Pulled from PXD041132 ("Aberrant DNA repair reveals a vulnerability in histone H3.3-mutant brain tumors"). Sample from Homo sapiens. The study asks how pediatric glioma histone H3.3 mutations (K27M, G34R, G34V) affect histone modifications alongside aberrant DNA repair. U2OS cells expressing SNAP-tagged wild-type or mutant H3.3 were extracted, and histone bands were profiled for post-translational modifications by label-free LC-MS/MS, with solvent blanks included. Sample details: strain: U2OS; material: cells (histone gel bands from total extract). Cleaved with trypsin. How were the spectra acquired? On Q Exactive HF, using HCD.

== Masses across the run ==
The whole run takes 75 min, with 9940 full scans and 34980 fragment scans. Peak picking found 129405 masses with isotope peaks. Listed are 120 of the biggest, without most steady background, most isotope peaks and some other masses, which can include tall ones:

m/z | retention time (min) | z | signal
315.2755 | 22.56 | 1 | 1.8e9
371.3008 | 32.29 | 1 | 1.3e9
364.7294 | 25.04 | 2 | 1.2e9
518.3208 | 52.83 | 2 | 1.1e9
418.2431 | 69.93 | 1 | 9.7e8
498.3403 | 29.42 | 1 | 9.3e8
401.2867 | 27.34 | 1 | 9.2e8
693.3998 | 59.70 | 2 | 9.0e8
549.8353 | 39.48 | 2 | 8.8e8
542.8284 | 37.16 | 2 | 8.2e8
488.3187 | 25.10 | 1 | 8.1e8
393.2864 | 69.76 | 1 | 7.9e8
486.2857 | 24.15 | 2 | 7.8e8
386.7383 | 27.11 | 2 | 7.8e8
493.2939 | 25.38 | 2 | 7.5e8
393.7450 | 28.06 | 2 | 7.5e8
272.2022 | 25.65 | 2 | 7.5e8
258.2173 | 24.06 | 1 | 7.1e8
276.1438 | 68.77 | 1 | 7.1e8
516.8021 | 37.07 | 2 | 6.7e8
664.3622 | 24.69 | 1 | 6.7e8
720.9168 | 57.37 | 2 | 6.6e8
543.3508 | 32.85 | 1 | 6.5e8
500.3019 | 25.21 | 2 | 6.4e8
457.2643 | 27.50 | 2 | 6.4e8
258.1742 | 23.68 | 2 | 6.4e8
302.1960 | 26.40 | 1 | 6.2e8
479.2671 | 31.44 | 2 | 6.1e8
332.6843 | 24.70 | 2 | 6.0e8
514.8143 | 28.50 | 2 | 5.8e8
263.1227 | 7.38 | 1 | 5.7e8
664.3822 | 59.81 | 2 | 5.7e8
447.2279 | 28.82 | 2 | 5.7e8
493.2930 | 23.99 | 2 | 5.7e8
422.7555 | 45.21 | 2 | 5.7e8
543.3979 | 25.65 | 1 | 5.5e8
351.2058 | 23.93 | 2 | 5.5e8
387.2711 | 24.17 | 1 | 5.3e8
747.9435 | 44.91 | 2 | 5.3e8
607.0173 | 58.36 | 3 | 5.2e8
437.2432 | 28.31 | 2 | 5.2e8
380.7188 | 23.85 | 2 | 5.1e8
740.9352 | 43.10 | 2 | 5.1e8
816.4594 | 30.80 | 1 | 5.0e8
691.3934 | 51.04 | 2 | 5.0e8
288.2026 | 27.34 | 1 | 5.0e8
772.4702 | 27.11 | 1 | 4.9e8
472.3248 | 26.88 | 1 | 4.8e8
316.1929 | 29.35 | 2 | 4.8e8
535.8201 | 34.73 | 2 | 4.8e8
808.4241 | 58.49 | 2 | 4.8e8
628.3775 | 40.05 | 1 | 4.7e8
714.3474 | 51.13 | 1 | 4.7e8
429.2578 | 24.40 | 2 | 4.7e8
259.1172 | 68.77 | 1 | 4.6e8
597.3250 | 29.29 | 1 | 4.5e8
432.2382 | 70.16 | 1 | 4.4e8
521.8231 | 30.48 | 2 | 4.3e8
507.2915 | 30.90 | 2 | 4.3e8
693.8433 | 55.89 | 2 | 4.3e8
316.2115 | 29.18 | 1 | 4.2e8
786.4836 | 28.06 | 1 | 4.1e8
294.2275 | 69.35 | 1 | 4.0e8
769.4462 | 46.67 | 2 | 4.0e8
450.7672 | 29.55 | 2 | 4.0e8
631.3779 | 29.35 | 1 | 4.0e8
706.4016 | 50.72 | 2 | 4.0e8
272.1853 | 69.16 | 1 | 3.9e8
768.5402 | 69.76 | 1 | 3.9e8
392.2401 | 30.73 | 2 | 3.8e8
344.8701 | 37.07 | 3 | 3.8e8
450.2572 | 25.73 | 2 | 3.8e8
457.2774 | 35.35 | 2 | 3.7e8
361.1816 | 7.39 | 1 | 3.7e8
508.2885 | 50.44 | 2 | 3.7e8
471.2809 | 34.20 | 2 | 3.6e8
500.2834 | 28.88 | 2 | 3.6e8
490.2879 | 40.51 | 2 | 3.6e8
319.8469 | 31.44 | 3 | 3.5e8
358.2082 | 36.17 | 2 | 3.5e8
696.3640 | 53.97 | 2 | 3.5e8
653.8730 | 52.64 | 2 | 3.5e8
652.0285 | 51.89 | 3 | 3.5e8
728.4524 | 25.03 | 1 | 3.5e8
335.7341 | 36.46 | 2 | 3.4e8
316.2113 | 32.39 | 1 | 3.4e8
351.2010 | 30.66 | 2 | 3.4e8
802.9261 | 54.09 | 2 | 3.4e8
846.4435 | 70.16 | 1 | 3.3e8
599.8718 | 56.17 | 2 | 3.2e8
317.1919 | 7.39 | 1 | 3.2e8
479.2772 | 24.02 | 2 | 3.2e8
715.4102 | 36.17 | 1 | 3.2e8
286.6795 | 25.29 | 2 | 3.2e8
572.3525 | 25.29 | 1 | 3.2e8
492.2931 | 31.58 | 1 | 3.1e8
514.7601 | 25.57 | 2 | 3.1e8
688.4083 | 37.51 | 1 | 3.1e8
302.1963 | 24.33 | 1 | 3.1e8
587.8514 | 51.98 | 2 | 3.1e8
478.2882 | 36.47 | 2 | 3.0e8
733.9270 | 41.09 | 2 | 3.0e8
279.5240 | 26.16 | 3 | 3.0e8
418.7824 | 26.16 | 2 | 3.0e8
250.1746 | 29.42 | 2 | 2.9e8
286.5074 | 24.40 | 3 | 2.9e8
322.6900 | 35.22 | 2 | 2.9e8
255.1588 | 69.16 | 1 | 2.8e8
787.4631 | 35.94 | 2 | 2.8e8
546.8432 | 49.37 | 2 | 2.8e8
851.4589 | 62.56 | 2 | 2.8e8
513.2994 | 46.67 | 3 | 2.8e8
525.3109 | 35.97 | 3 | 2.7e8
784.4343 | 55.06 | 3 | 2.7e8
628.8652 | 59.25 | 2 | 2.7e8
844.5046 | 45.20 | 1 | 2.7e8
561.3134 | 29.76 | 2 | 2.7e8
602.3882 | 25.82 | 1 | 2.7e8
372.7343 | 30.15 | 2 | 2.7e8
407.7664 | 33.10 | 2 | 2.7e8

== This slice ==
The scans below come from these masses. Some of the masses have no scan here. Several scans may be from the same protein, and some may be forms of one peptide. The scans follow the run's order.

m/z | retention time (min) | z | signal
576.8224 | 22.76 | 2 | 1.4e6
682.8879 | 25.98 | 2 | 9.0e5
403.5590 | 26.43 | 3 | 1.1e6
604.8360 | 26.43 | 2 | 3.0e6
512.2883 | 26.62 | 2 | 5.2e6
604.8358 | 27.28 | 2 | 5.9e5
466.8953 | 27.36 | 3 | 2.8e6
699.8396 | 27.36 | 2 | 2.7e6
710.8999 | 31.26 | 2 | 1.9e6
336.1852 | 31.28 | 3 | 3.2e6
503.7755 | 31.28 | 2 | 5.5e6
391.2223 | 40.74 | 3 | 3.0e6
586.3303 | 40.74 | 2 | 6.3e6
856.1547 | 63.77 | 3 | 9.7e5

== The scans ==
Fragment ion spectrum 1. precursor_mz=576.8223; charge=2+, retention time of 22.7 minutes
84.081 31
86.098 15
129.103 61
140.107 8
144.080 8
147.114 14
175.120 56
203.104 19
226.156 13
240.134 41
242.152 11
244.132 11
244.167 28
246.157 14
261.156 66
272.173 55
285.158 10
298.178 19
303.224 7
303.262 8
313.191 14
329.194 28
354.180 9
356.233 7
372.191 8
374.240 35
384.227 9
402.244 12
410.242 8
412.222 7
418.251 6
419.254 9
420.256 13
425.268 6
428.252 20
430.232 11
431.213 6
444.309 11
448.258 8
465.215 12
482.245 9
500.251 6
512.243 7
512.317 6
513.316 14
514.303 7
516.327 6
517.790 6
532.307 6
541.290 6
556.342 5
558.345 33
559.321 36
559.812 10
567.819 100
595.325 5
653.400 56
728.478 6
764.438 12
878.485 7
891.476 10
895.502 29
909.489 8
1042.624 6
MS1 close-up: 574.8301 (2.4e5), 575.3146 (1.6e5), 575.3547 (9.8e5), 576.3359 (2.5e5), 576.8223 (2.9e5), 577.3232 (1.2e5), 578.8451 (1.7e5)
Ions assigned: imm(K-NH3) = 84.081; y1-H2O = 129.103; y1 = 147.114; y2-H2O = 226.156; b2-H2O = 240.134; y2 = 244.167; y3-H2O = 313.191; b3-H2O = 354.180; b3 = 372.191; y4-H2O = 410.242; y4 = 428.252; y8++ = 448.258; b4-H2O = 482.245; b4 = 500.251; y5 = 556.342; precursor-H2O++ = 567.819; y6 = 653.400; y7-NH3 = 764.438; y8-NH3 = 878.485; b8-H2O = 891.476; y8 = 895.502; b8 = 909.489
Best match: EKNQPKPSPK 99%
Protein: Alpha-2-macroglobulin receptor-associated protein (LRPAP1, P30533)

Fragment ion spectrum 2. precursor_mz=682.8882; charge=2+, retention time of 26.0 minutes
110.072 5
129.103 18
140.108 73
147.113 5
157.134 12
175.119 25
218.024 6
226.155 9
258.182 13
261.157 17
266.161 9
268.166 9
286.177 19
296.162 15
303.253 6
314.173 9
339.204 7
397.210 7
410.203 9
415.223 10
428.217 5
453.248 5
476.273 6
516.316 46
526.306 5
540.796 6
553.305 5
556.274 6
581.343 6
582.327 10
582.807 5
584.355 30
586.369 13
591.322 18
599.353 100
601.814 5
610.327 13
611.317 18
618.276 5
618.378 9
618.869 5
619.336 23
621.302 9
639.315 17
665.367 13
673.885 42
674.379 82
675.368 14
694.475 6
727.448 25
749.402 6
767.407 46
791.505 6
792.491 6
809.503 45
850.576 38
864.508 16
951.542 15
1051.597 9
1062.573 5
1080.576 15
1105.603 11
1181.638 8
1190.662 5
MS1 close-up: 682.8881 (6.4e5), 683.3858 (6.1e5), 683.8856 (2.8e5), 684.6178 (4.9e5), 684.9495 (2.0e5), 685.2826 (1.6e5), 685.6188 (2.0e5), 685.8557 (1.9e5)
Ions assigned: y1 = 175.119; a2 = 286.177; b2-H2O = 296.162; b2 = 314.173; b3-H2O = 410.203; b3 = 428.217; y9++ = 526.306; b4 = 556.274; y5 = 584.355; precursor-H2O++ = 673.885; precursor-NH3++ = 674.379; y7 = 809.503; y9 = 1051.597; b9 = 1062.573; b10 = 1190.662
Best match: EK[Propionyl]NQPKPSPKR 90%
Protein: Alpha-2-macroglobulin receptor-associated protein (LRPAP1, P30533)

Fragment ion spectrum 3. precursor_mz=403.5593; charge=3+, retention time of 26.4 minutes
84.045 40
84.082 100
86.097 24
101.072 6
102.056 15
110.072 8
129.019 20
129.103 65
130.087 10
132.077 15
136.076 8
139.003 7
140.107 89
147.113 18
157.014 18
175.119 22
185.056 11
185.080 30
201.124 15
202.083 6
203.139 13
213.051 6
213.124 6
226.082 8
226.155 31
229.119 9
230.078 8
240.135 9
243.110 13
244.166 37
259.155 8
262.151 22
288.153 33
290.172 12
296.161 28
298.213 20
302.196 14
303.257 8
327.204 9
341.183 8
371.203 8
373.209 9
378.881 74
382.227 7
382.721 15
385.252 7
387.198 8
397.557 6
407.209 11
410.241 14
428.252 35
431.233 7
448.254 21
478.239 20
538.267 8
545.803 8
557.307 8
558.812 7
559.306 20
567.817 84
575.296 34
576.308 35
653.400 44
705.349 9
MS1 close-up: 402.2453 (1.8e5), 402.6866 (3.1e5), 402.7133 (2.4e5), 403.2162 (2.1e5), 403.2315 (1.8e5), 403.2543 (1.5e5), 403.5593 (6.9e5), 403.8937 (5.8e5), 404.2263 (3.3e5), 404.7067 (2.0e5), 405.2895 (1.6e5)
Against scan 1, the neutral mass is about 56.03 Da heavier. The peaks in common include scan 1's y1, y2, y4, y6 and y8++.
Ions assigned: imm(E-H2O) = 84.045; imm(K-NH3) = 84.082; imm(Q) = 101.072; a1 = 102.056; y1-H2O = 129.103; y1-NH3 = 130.087; y1 = 147.113; y2-H2O = 226.155; y2 = 244.166; b2-H2O = 296.161; y6++ = 327.204; y7-H2O++ = 382.227; y7-NH3++ = 382.721; precursor-H2O+++ = 397.557; y4-H2O = 410.241; y4 = 428.252; b7-NH3++ = 431.233; y8++ = 448.254; b4-H2O = 538.267; y6 = 653.400
Best match: EK[Propionyl]NQPKPSPK 90%
Protein: Alpha-2-macroglobulin receptor-associated protein (LRPAP1, P30533)

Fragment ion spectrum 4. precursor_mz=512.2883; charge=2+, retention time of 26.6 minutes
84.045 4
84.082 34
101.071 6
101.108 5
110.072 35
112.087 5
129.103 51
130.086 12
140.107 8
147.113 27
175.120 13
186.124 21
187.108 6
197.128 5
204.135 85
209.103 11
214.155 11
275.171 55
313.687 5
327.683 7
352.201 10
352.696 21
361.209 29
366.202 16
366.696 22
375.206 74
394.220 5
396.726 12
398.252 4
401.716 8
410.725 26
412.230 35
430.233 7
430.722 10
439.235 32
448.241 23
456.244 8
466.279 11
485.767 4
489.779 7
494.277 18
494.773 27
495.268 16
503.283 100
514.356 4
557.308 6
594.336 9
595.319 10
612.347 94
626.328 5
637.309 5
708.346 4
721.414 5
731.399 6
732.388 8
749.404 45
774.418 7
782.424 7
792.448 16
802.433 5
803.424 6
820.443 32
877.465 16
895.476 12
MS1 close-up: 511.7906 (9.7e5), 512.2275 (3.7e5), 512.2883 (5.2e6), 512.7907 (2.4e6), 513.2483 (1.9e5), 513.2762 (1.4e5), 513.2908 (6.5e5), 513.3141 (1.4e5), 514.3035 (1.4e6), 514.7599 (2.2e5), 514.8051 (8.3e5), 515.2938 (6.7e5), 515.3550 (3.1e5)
Ions assigned: imm(Q-NH3) = 84.045; imm(K-NH3) = 84.082; a1 = 101.071; imm(K) = 101.108; imm(H) = 110.072; imm(R-NH3) = 112.087; y1-H2O = 129.103; y1-NH3 = 130.086; y1 = 147.113; y2-H2O = 186.124; y2-NH3 = 187.108; y2 = 204.135; HA internal = 209.103; a2 = 214.155; y3 = 275.171; b6-H2O++ = 366.202; b6-NH3++ = 366.696; b6++ = 375.206; y4-H2O = 394.220; b3 = 398.252; b7-H2O++ = 401.716; b7++ = 410.725; y4 = 412.230; b8-H2O++ = 430.233; b8-NH3++ = 430.722; b8++ = 439.235; precursor-H2O++ = 503.283; b5-H2O = 594.336; b5-NH3 = 595.319; b5 = 612.347; y6 = 626.328; a6 = 721.414; b6-H2O = 731.399; b6 = 749.404; y7 = 782.424; a7 = 792.448; b7-H2O = 802.433; b7 = 820.443; b8 = 877.465
Best match: QIRVDHAGK 99%
Protein: RNA-binding protein 3 (RBM3, P98179)

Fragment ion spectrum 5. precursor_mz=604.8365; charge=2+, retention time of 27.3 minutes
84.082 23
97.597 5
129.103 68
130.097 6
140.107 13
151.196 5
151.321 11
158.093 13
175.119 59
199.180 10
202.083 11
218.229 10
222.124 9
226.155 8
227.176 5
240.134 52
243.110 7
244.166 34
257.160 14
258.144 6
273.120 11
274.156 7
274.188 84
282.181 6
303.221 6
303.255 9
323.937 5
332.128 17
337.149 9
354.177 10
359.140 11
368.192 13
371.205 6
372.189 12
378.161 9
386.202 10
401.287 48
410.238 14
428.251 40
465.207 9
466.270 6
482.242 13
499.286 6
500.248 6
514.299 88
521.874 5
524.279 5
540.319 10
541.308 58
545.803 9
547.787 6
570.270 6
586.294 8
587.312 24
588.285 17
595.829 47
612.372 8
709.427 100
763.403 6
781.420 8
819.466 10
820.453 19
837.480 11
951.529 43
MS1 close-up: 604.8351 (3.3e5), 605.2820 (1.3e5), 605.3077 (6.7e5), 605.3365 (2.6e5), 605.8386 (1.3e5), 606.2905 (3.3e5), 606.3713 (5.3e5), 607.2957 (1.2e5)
Relative to scan 1, this peptide measures about 56.03 Da heavier. The peaks in common include scan 1's b3, b4, y2 and y4. Moved by the same mass: scan 1's y5 to 612.372, y6 to 709.427, y8 to 951.529.
Ions assigned: imm(K-NH3) = 84.082; y1-H2O = 129.103; y2-H2O = 226.155; b2-H2O = 240.134; y2 = 244.166; b2 = 258.144; b3-H2O = 354.177; KNQ internal = 371.205; b3 = 372.189; y4-H2O = 410.238; y4 = 428.251; PK[Propionyl]PS internal = 466.270; b4-H2O = 482.242; b4 = 500.248; y9++ = 540.319; precursor-H2O++ = 595.829; y5 = 612.372; y6 = 709.427; b6-H2O = 763.403; b6 = 781.420; y7-H2O = 819.466; y7-NH3 = 820.453; y7 = 837.480; y8 = 951.529
Best match: EKNQPK[Propionyl]PSPK 90%
Protein: Alpha-2-macroglobulin receptor-associated protein (LRPAP1, P30533)

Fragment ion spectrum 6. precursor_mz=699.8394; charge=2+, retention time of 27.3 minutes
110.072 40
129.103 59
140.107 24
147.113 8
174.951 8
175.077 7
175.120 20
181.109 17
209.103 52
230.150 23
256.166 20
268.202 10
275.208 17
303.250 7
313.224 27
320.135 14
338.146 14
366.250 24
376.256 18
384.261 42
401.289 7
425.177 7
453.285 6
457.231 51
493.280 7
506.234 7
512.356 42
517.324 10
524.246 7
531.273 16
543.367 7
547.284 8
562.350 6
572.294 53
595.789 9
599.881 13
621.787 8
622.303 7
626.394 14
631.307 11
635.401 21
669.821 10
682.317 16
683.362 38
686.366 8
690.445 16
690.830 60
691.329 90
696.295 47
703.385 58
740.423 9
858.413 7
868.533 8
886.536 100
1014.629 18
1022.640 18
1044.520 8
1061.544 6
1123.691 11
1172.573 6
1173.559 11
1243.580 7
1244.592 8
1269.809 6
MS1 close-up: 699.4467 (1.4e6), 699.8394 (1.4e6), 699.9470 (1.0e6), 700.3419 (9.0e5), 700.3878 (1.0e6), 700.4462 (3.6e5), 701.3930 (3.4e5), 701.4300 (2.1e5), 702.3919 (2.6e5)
Ions assigned: imm(H) = 110.072; y1 = 175.120; a2 = 181.109; b2 = 209.103; b3-H2O = 320.135; b3 = 338.146; b4 = 425.177; b5-H2O = 506.234; y4 = 517.324; b5 = 524.246; y10++ = 531.273; y11++ = 595.789; y12-H2O++ = 622.303; y12++ = 631.307; y6-NH3 = 686.366; precursor-H2O++ = 690.830; precursor-NH3++ = 691.329; b7 = 696.295; y6 = 703.385; y8-NH3 = 858.413; y10-NH3 = 1044.520; y10 = 1061.544; y11-H2O = 1172.573; y11-NH3 = 1173.559; y12-H2O = 1243.580; y12-NH3 = 1244.592
Best match: HAESVGDGERVSR 99%
Protein: Alpha-2-macroglobulin receptor-associated protein (LRPAP1, P30533)

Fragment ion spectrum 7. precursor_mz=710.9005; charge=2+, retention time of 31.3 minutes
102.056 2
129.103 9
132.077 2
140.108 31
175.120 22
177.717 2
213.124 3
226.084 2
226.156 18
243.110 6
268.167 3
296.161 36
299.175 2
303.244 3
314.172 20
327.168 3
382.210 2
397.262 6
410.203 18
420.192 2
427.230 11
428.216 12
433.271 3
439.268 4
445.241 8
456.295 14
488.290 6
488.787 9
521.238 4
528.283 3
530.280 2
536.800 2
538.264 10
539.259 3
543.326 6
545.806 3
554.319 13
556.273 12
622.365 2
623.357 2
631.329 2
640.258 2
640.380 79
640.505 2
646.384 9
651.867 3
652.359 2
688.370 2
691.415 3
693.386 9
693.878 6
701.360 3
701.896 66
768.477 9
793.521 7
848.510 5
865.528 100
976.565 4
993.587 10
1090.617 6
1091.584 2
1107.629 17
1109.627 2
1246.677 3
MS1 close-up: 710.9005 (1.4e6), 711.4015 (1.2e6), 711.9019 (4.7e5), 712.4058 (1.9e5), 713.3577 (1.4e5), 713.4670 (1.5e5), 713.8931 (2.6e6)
Compared with scan 2, the neutral mass is about 56.02 Da heavier. The peaks in common include scan 2's b2, b3, b4 and y1. Moved by the same mass, divided by the ion's charge: that scan's b10 to 1246.677, y5 to 640.380, y7 to 865.528, y9 to 1107.629, y9++ to 554.319.
Ions assigned: a1 = 102.056; y1 = 175.120; PK internal = 226.156; NQ internal = 243.110; b2-H2O = 296.161; K[Propionyl]N internal = 299.175; b2 = 314.172; b5++ = 327.168; b6-H2O++ = 382.210; b3-H2O = 410.203; K[Propionyl]NQ internal = 427.230; b3 = 428.216; y7++ = 433.271; y3-NH3 = 439.268; y3 = 456.295; y8-H2O++ = 488.290; y8-NH3++ = 488.787; a4 = 528.283; b4-H2O = 538.264; y4 = 543.326; y9-NH3++ = 545.806; y9++ = 554.319; b4 = 556.273; y5-H2O = 622.365; y5-NH3 = 623.357; y5 = 640.380; y10++ = 646.384; PKPSPK[Propionyl] internal = 691.415; precursor-H2O++ = 701.896; y6 = 768.477; y7-NH3 = 848.510; y7 = 865.528; y8-NH3 = 976.565; y8 = 993.587; y9 = 1107.629; b10 = 1246.677
Best match: EK[Propionyl]NQPKPSPK[Propionyl]R 90%
Protein: Alpha-2-macroglobulin receptor-associated protein (LRPAP1, P30533)

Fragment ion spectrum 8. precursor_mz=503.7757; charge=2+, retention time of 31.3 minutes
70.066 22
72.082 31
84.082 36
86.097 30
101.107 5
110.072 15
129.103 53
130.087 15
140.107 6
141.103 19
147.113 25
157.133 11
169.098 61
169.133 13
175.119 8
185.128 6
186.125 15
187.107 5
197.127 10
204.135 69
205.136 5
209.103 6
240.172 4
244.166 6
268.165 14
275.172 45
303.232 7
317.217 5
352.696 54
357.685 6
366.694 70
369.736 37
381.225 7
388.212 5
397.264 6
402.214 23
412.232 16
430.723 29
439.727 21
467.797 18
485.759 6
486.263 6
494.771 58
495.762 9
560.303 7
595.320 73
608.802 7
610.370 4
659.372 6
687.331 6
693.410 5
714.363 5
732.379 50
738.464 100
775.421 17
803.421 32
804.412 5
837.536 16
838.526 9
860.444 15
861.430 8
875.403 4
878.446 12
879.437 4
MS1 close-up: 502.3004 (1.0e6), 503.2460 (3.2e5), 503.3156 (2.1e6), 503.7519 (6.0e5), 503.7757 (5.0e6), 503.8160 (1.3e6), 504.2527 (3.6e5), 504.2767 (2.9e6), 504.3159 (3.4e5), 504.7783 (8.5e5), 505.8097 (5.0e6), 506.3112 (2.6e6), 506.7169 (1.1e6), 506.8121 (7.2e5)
Relative to scan 4, this peptide measures about 17.03 Da lighter. Recurring here: scan 4's y1, y2, y3 and y4. Shifted by that mass, divided by the ion's charge: that scan's b3 to 381.225, b5 to 595.320, b6 to 732.379, b6++ to 366.694, b7 to 803.421.
Ions assigned: imm(V) = 72.082; imm(K-NH3) = 84.082; imm(L/I) = 86.097; imm(K) = 101.107; imm(H) = 110.072; y1-H2O = 129.103; y1-NH3 = 130.087; y1 = 147.113; y2-H2O = 186.125; y2-NH3 = 187.107; a2 = 197.127; y2 = 204.135; y2 M+1 = 205.136; HA internal = 209.103; y3 = 275.172; b6-H2O++ = 357.685; b6++ = 366.694; b3 = 381.225; b7++ = 402.214; y4 = 412.232; b8++ = 430.723; precursor-H2O++ = 494.771; b5 = 595.320; b6-H2O = 714.363; b6 = 732.379; a7 = 775.421; b7 = 803.421; b8 = 860.444
Best match: [Gln->pyro-Glu]-QIRVDHAGK 99%
Protein: RNA-binding protein 3 (RBM3, P98179)

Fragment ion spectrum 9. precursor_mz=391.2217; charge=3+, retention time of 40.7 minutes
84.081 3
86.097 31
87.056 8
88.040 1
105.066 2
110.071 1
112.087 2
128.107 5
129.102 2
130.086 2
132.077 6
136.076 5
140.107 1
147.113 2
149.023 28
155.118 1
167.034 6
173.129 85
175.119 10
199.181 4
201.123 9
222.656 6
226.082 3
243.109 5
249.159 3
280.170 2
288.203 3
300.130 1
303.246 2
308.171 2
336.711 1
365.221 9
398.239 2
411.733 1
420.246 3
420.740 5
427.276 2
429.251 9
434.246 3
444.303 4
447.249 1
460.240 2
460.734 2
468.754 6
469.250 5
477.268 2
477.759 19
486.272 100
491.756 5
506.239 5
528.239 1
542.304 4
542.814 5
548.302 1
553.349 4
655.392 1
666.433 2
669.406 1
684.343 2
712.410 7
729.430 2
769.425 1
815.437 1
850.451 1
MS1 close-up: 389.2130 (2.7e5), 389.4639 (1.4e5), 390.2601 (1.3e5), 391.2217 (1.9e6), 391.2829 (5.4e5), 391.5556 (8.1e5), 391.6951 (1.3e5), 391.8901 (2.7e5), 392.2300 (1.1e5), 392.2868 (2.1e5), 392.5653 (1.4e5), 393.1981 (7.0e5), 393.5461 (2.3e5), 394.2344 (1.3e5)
Ions assigned: imm(L/I) = 86.097; imm(N) = 87.056; imm(D) = 88.040; imm(R-NH3) = 112.087; a2 = 173.129; y1 = 175.119; b2 = 201.123; y3++ = 222.656; NQ internal = 243.109; y4++ = 280.170; y2 = 288.203; NQG internal = 300.130; y5++ = 336.711; y6++ = 365.221; y7-H2O++ = 420.246; y7-NH3++ = 420.740; y3-NH3 = 427.276; y7++ = 429.251; y3 = 444.303; y8-H2O++ = 477.268; y8-NH3++ = 477.759; y8++ = 486.272; y4-NH3 = 542.304; y9++ = 542.814; y5-NH3 = 655.392; y6-NH3 = 712.410; y6 = 729.430
Best match: SINQGLDRLR 99%
Protein: Alpha-2-macroglobulin receptor-associated protein (LRPAP1, P30533)

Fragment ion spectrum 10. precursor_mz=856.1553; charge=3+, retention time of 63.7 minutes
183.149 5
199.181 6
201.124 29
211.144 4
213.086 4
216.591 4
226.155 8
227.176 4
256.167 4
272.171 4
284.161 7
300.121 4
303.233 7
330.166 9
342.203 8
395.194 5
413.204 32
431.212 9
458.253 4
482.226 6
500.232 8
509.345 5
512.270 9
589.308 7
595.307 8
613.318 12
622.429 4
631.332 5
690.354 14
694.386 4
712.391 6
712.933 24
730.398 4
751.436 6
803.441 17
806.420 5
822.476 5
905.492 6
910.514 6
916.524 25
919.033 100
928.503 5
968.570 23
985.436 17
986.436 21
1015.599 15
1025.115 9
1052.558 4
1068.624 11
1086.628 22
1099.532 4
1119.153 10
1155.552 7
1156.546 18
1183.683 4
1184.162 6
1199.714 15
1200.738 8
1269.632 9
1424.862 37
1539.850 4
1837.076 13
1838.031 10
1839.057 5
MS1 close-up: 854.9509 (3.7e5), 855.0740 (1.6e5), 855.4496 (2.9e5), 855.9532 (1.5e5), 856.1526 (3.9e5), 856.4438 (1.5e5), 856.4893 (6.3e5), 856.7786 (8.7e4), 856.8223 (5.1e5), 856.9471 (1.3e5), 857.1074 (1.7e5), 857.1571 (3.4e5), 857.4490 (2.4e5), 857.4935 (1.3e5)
Ions assigned: PL-CO internal = 183.149; LI-CO internal = 199.181; b2 = 201.124; PL internal = 211.144; DP internal = 213.086; PK internal = 226.155; LI internal = 227.176; SDP internal = 300.121; b3 = 330.166; b4-H2O = 413.204; b4 = 431.212; b5-H2O = 500.232; PKLAV internal = 509.345; y5 = 589.308; b6-H2O = 613.318; PKLAVL internal = 622.429; b6 = 631.332; y6 = 690.354; b7-H2O = 712.391; y13++ = 712.933; b7 = 730.398; y7 = 803.441; y17-NH3++ = 910.514; y8 = 916.524; y17++ = 919.033; y18++ = 968.570; y9 = 1015.599; y19++ = 1025.115; y20++ = 1068.624; y10 = 1086.628; y21++ = 1119.153; y22++ = 1183.683; y11 = 1199.714; y13 = 1424.862; y17 = 1837.076
Best match: SLETSLVPLSDPKLAVLITNSNVR 99%
Protein: Galactokinase (GALK1, P51570)

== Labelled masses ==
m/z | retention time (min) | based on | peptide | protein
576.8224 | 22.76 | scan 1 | EKNQPKPSPK | LRPAP1
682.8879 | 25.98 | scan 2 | EK[Propionyl]NQPKPSPKR | LRPAP1
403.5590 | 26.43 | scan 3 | EK[Propionyl]NQPKPSPK | LRPAP1
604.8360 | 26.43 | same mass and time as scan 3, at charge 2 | EK[Propionyl]NQPKPSPK | LRPAP1
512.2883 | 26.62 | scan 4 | QIRVDHAGK | RBM3
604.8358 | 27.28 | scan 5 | EKNQPK[Propionyl]PSPK | LRPAP1
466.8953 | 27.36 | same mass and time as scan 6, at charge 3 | HAESVGDGERVSR | LRPAP1
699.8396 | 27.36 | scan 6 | HAESVGDGERVSR | LRPAP1
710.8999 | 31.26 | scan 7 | EK[Propionyl]NQPKPSPK[Propionyl]R | LRPAP1
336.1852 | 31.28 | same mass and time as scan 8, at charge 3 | [Gln->pyro-Glu]-QIRVDHAGK | RBM3
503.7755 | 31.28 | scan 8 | [Gln->pyro-Glu]-QIRVDHAGK | RBM3
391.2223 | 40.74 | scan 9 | SINQGLDRLR | LRPAP1
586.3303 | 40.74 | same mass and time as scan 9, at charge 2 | SINQGLDRLR | LRPAP1
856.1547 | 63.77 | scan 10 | SLETSLVPLSDPKLAVLITNSNVR | GALK1

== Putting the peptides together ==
- Scans 1, 2, 3, 5, 6, 7 and 9: 4 peptides of Alpha-2-macroglobulin receptor-associated protein (LRPAP1, P30533). These scans cover residues 38-48, 230-239 and 307-319 of its 357 residues.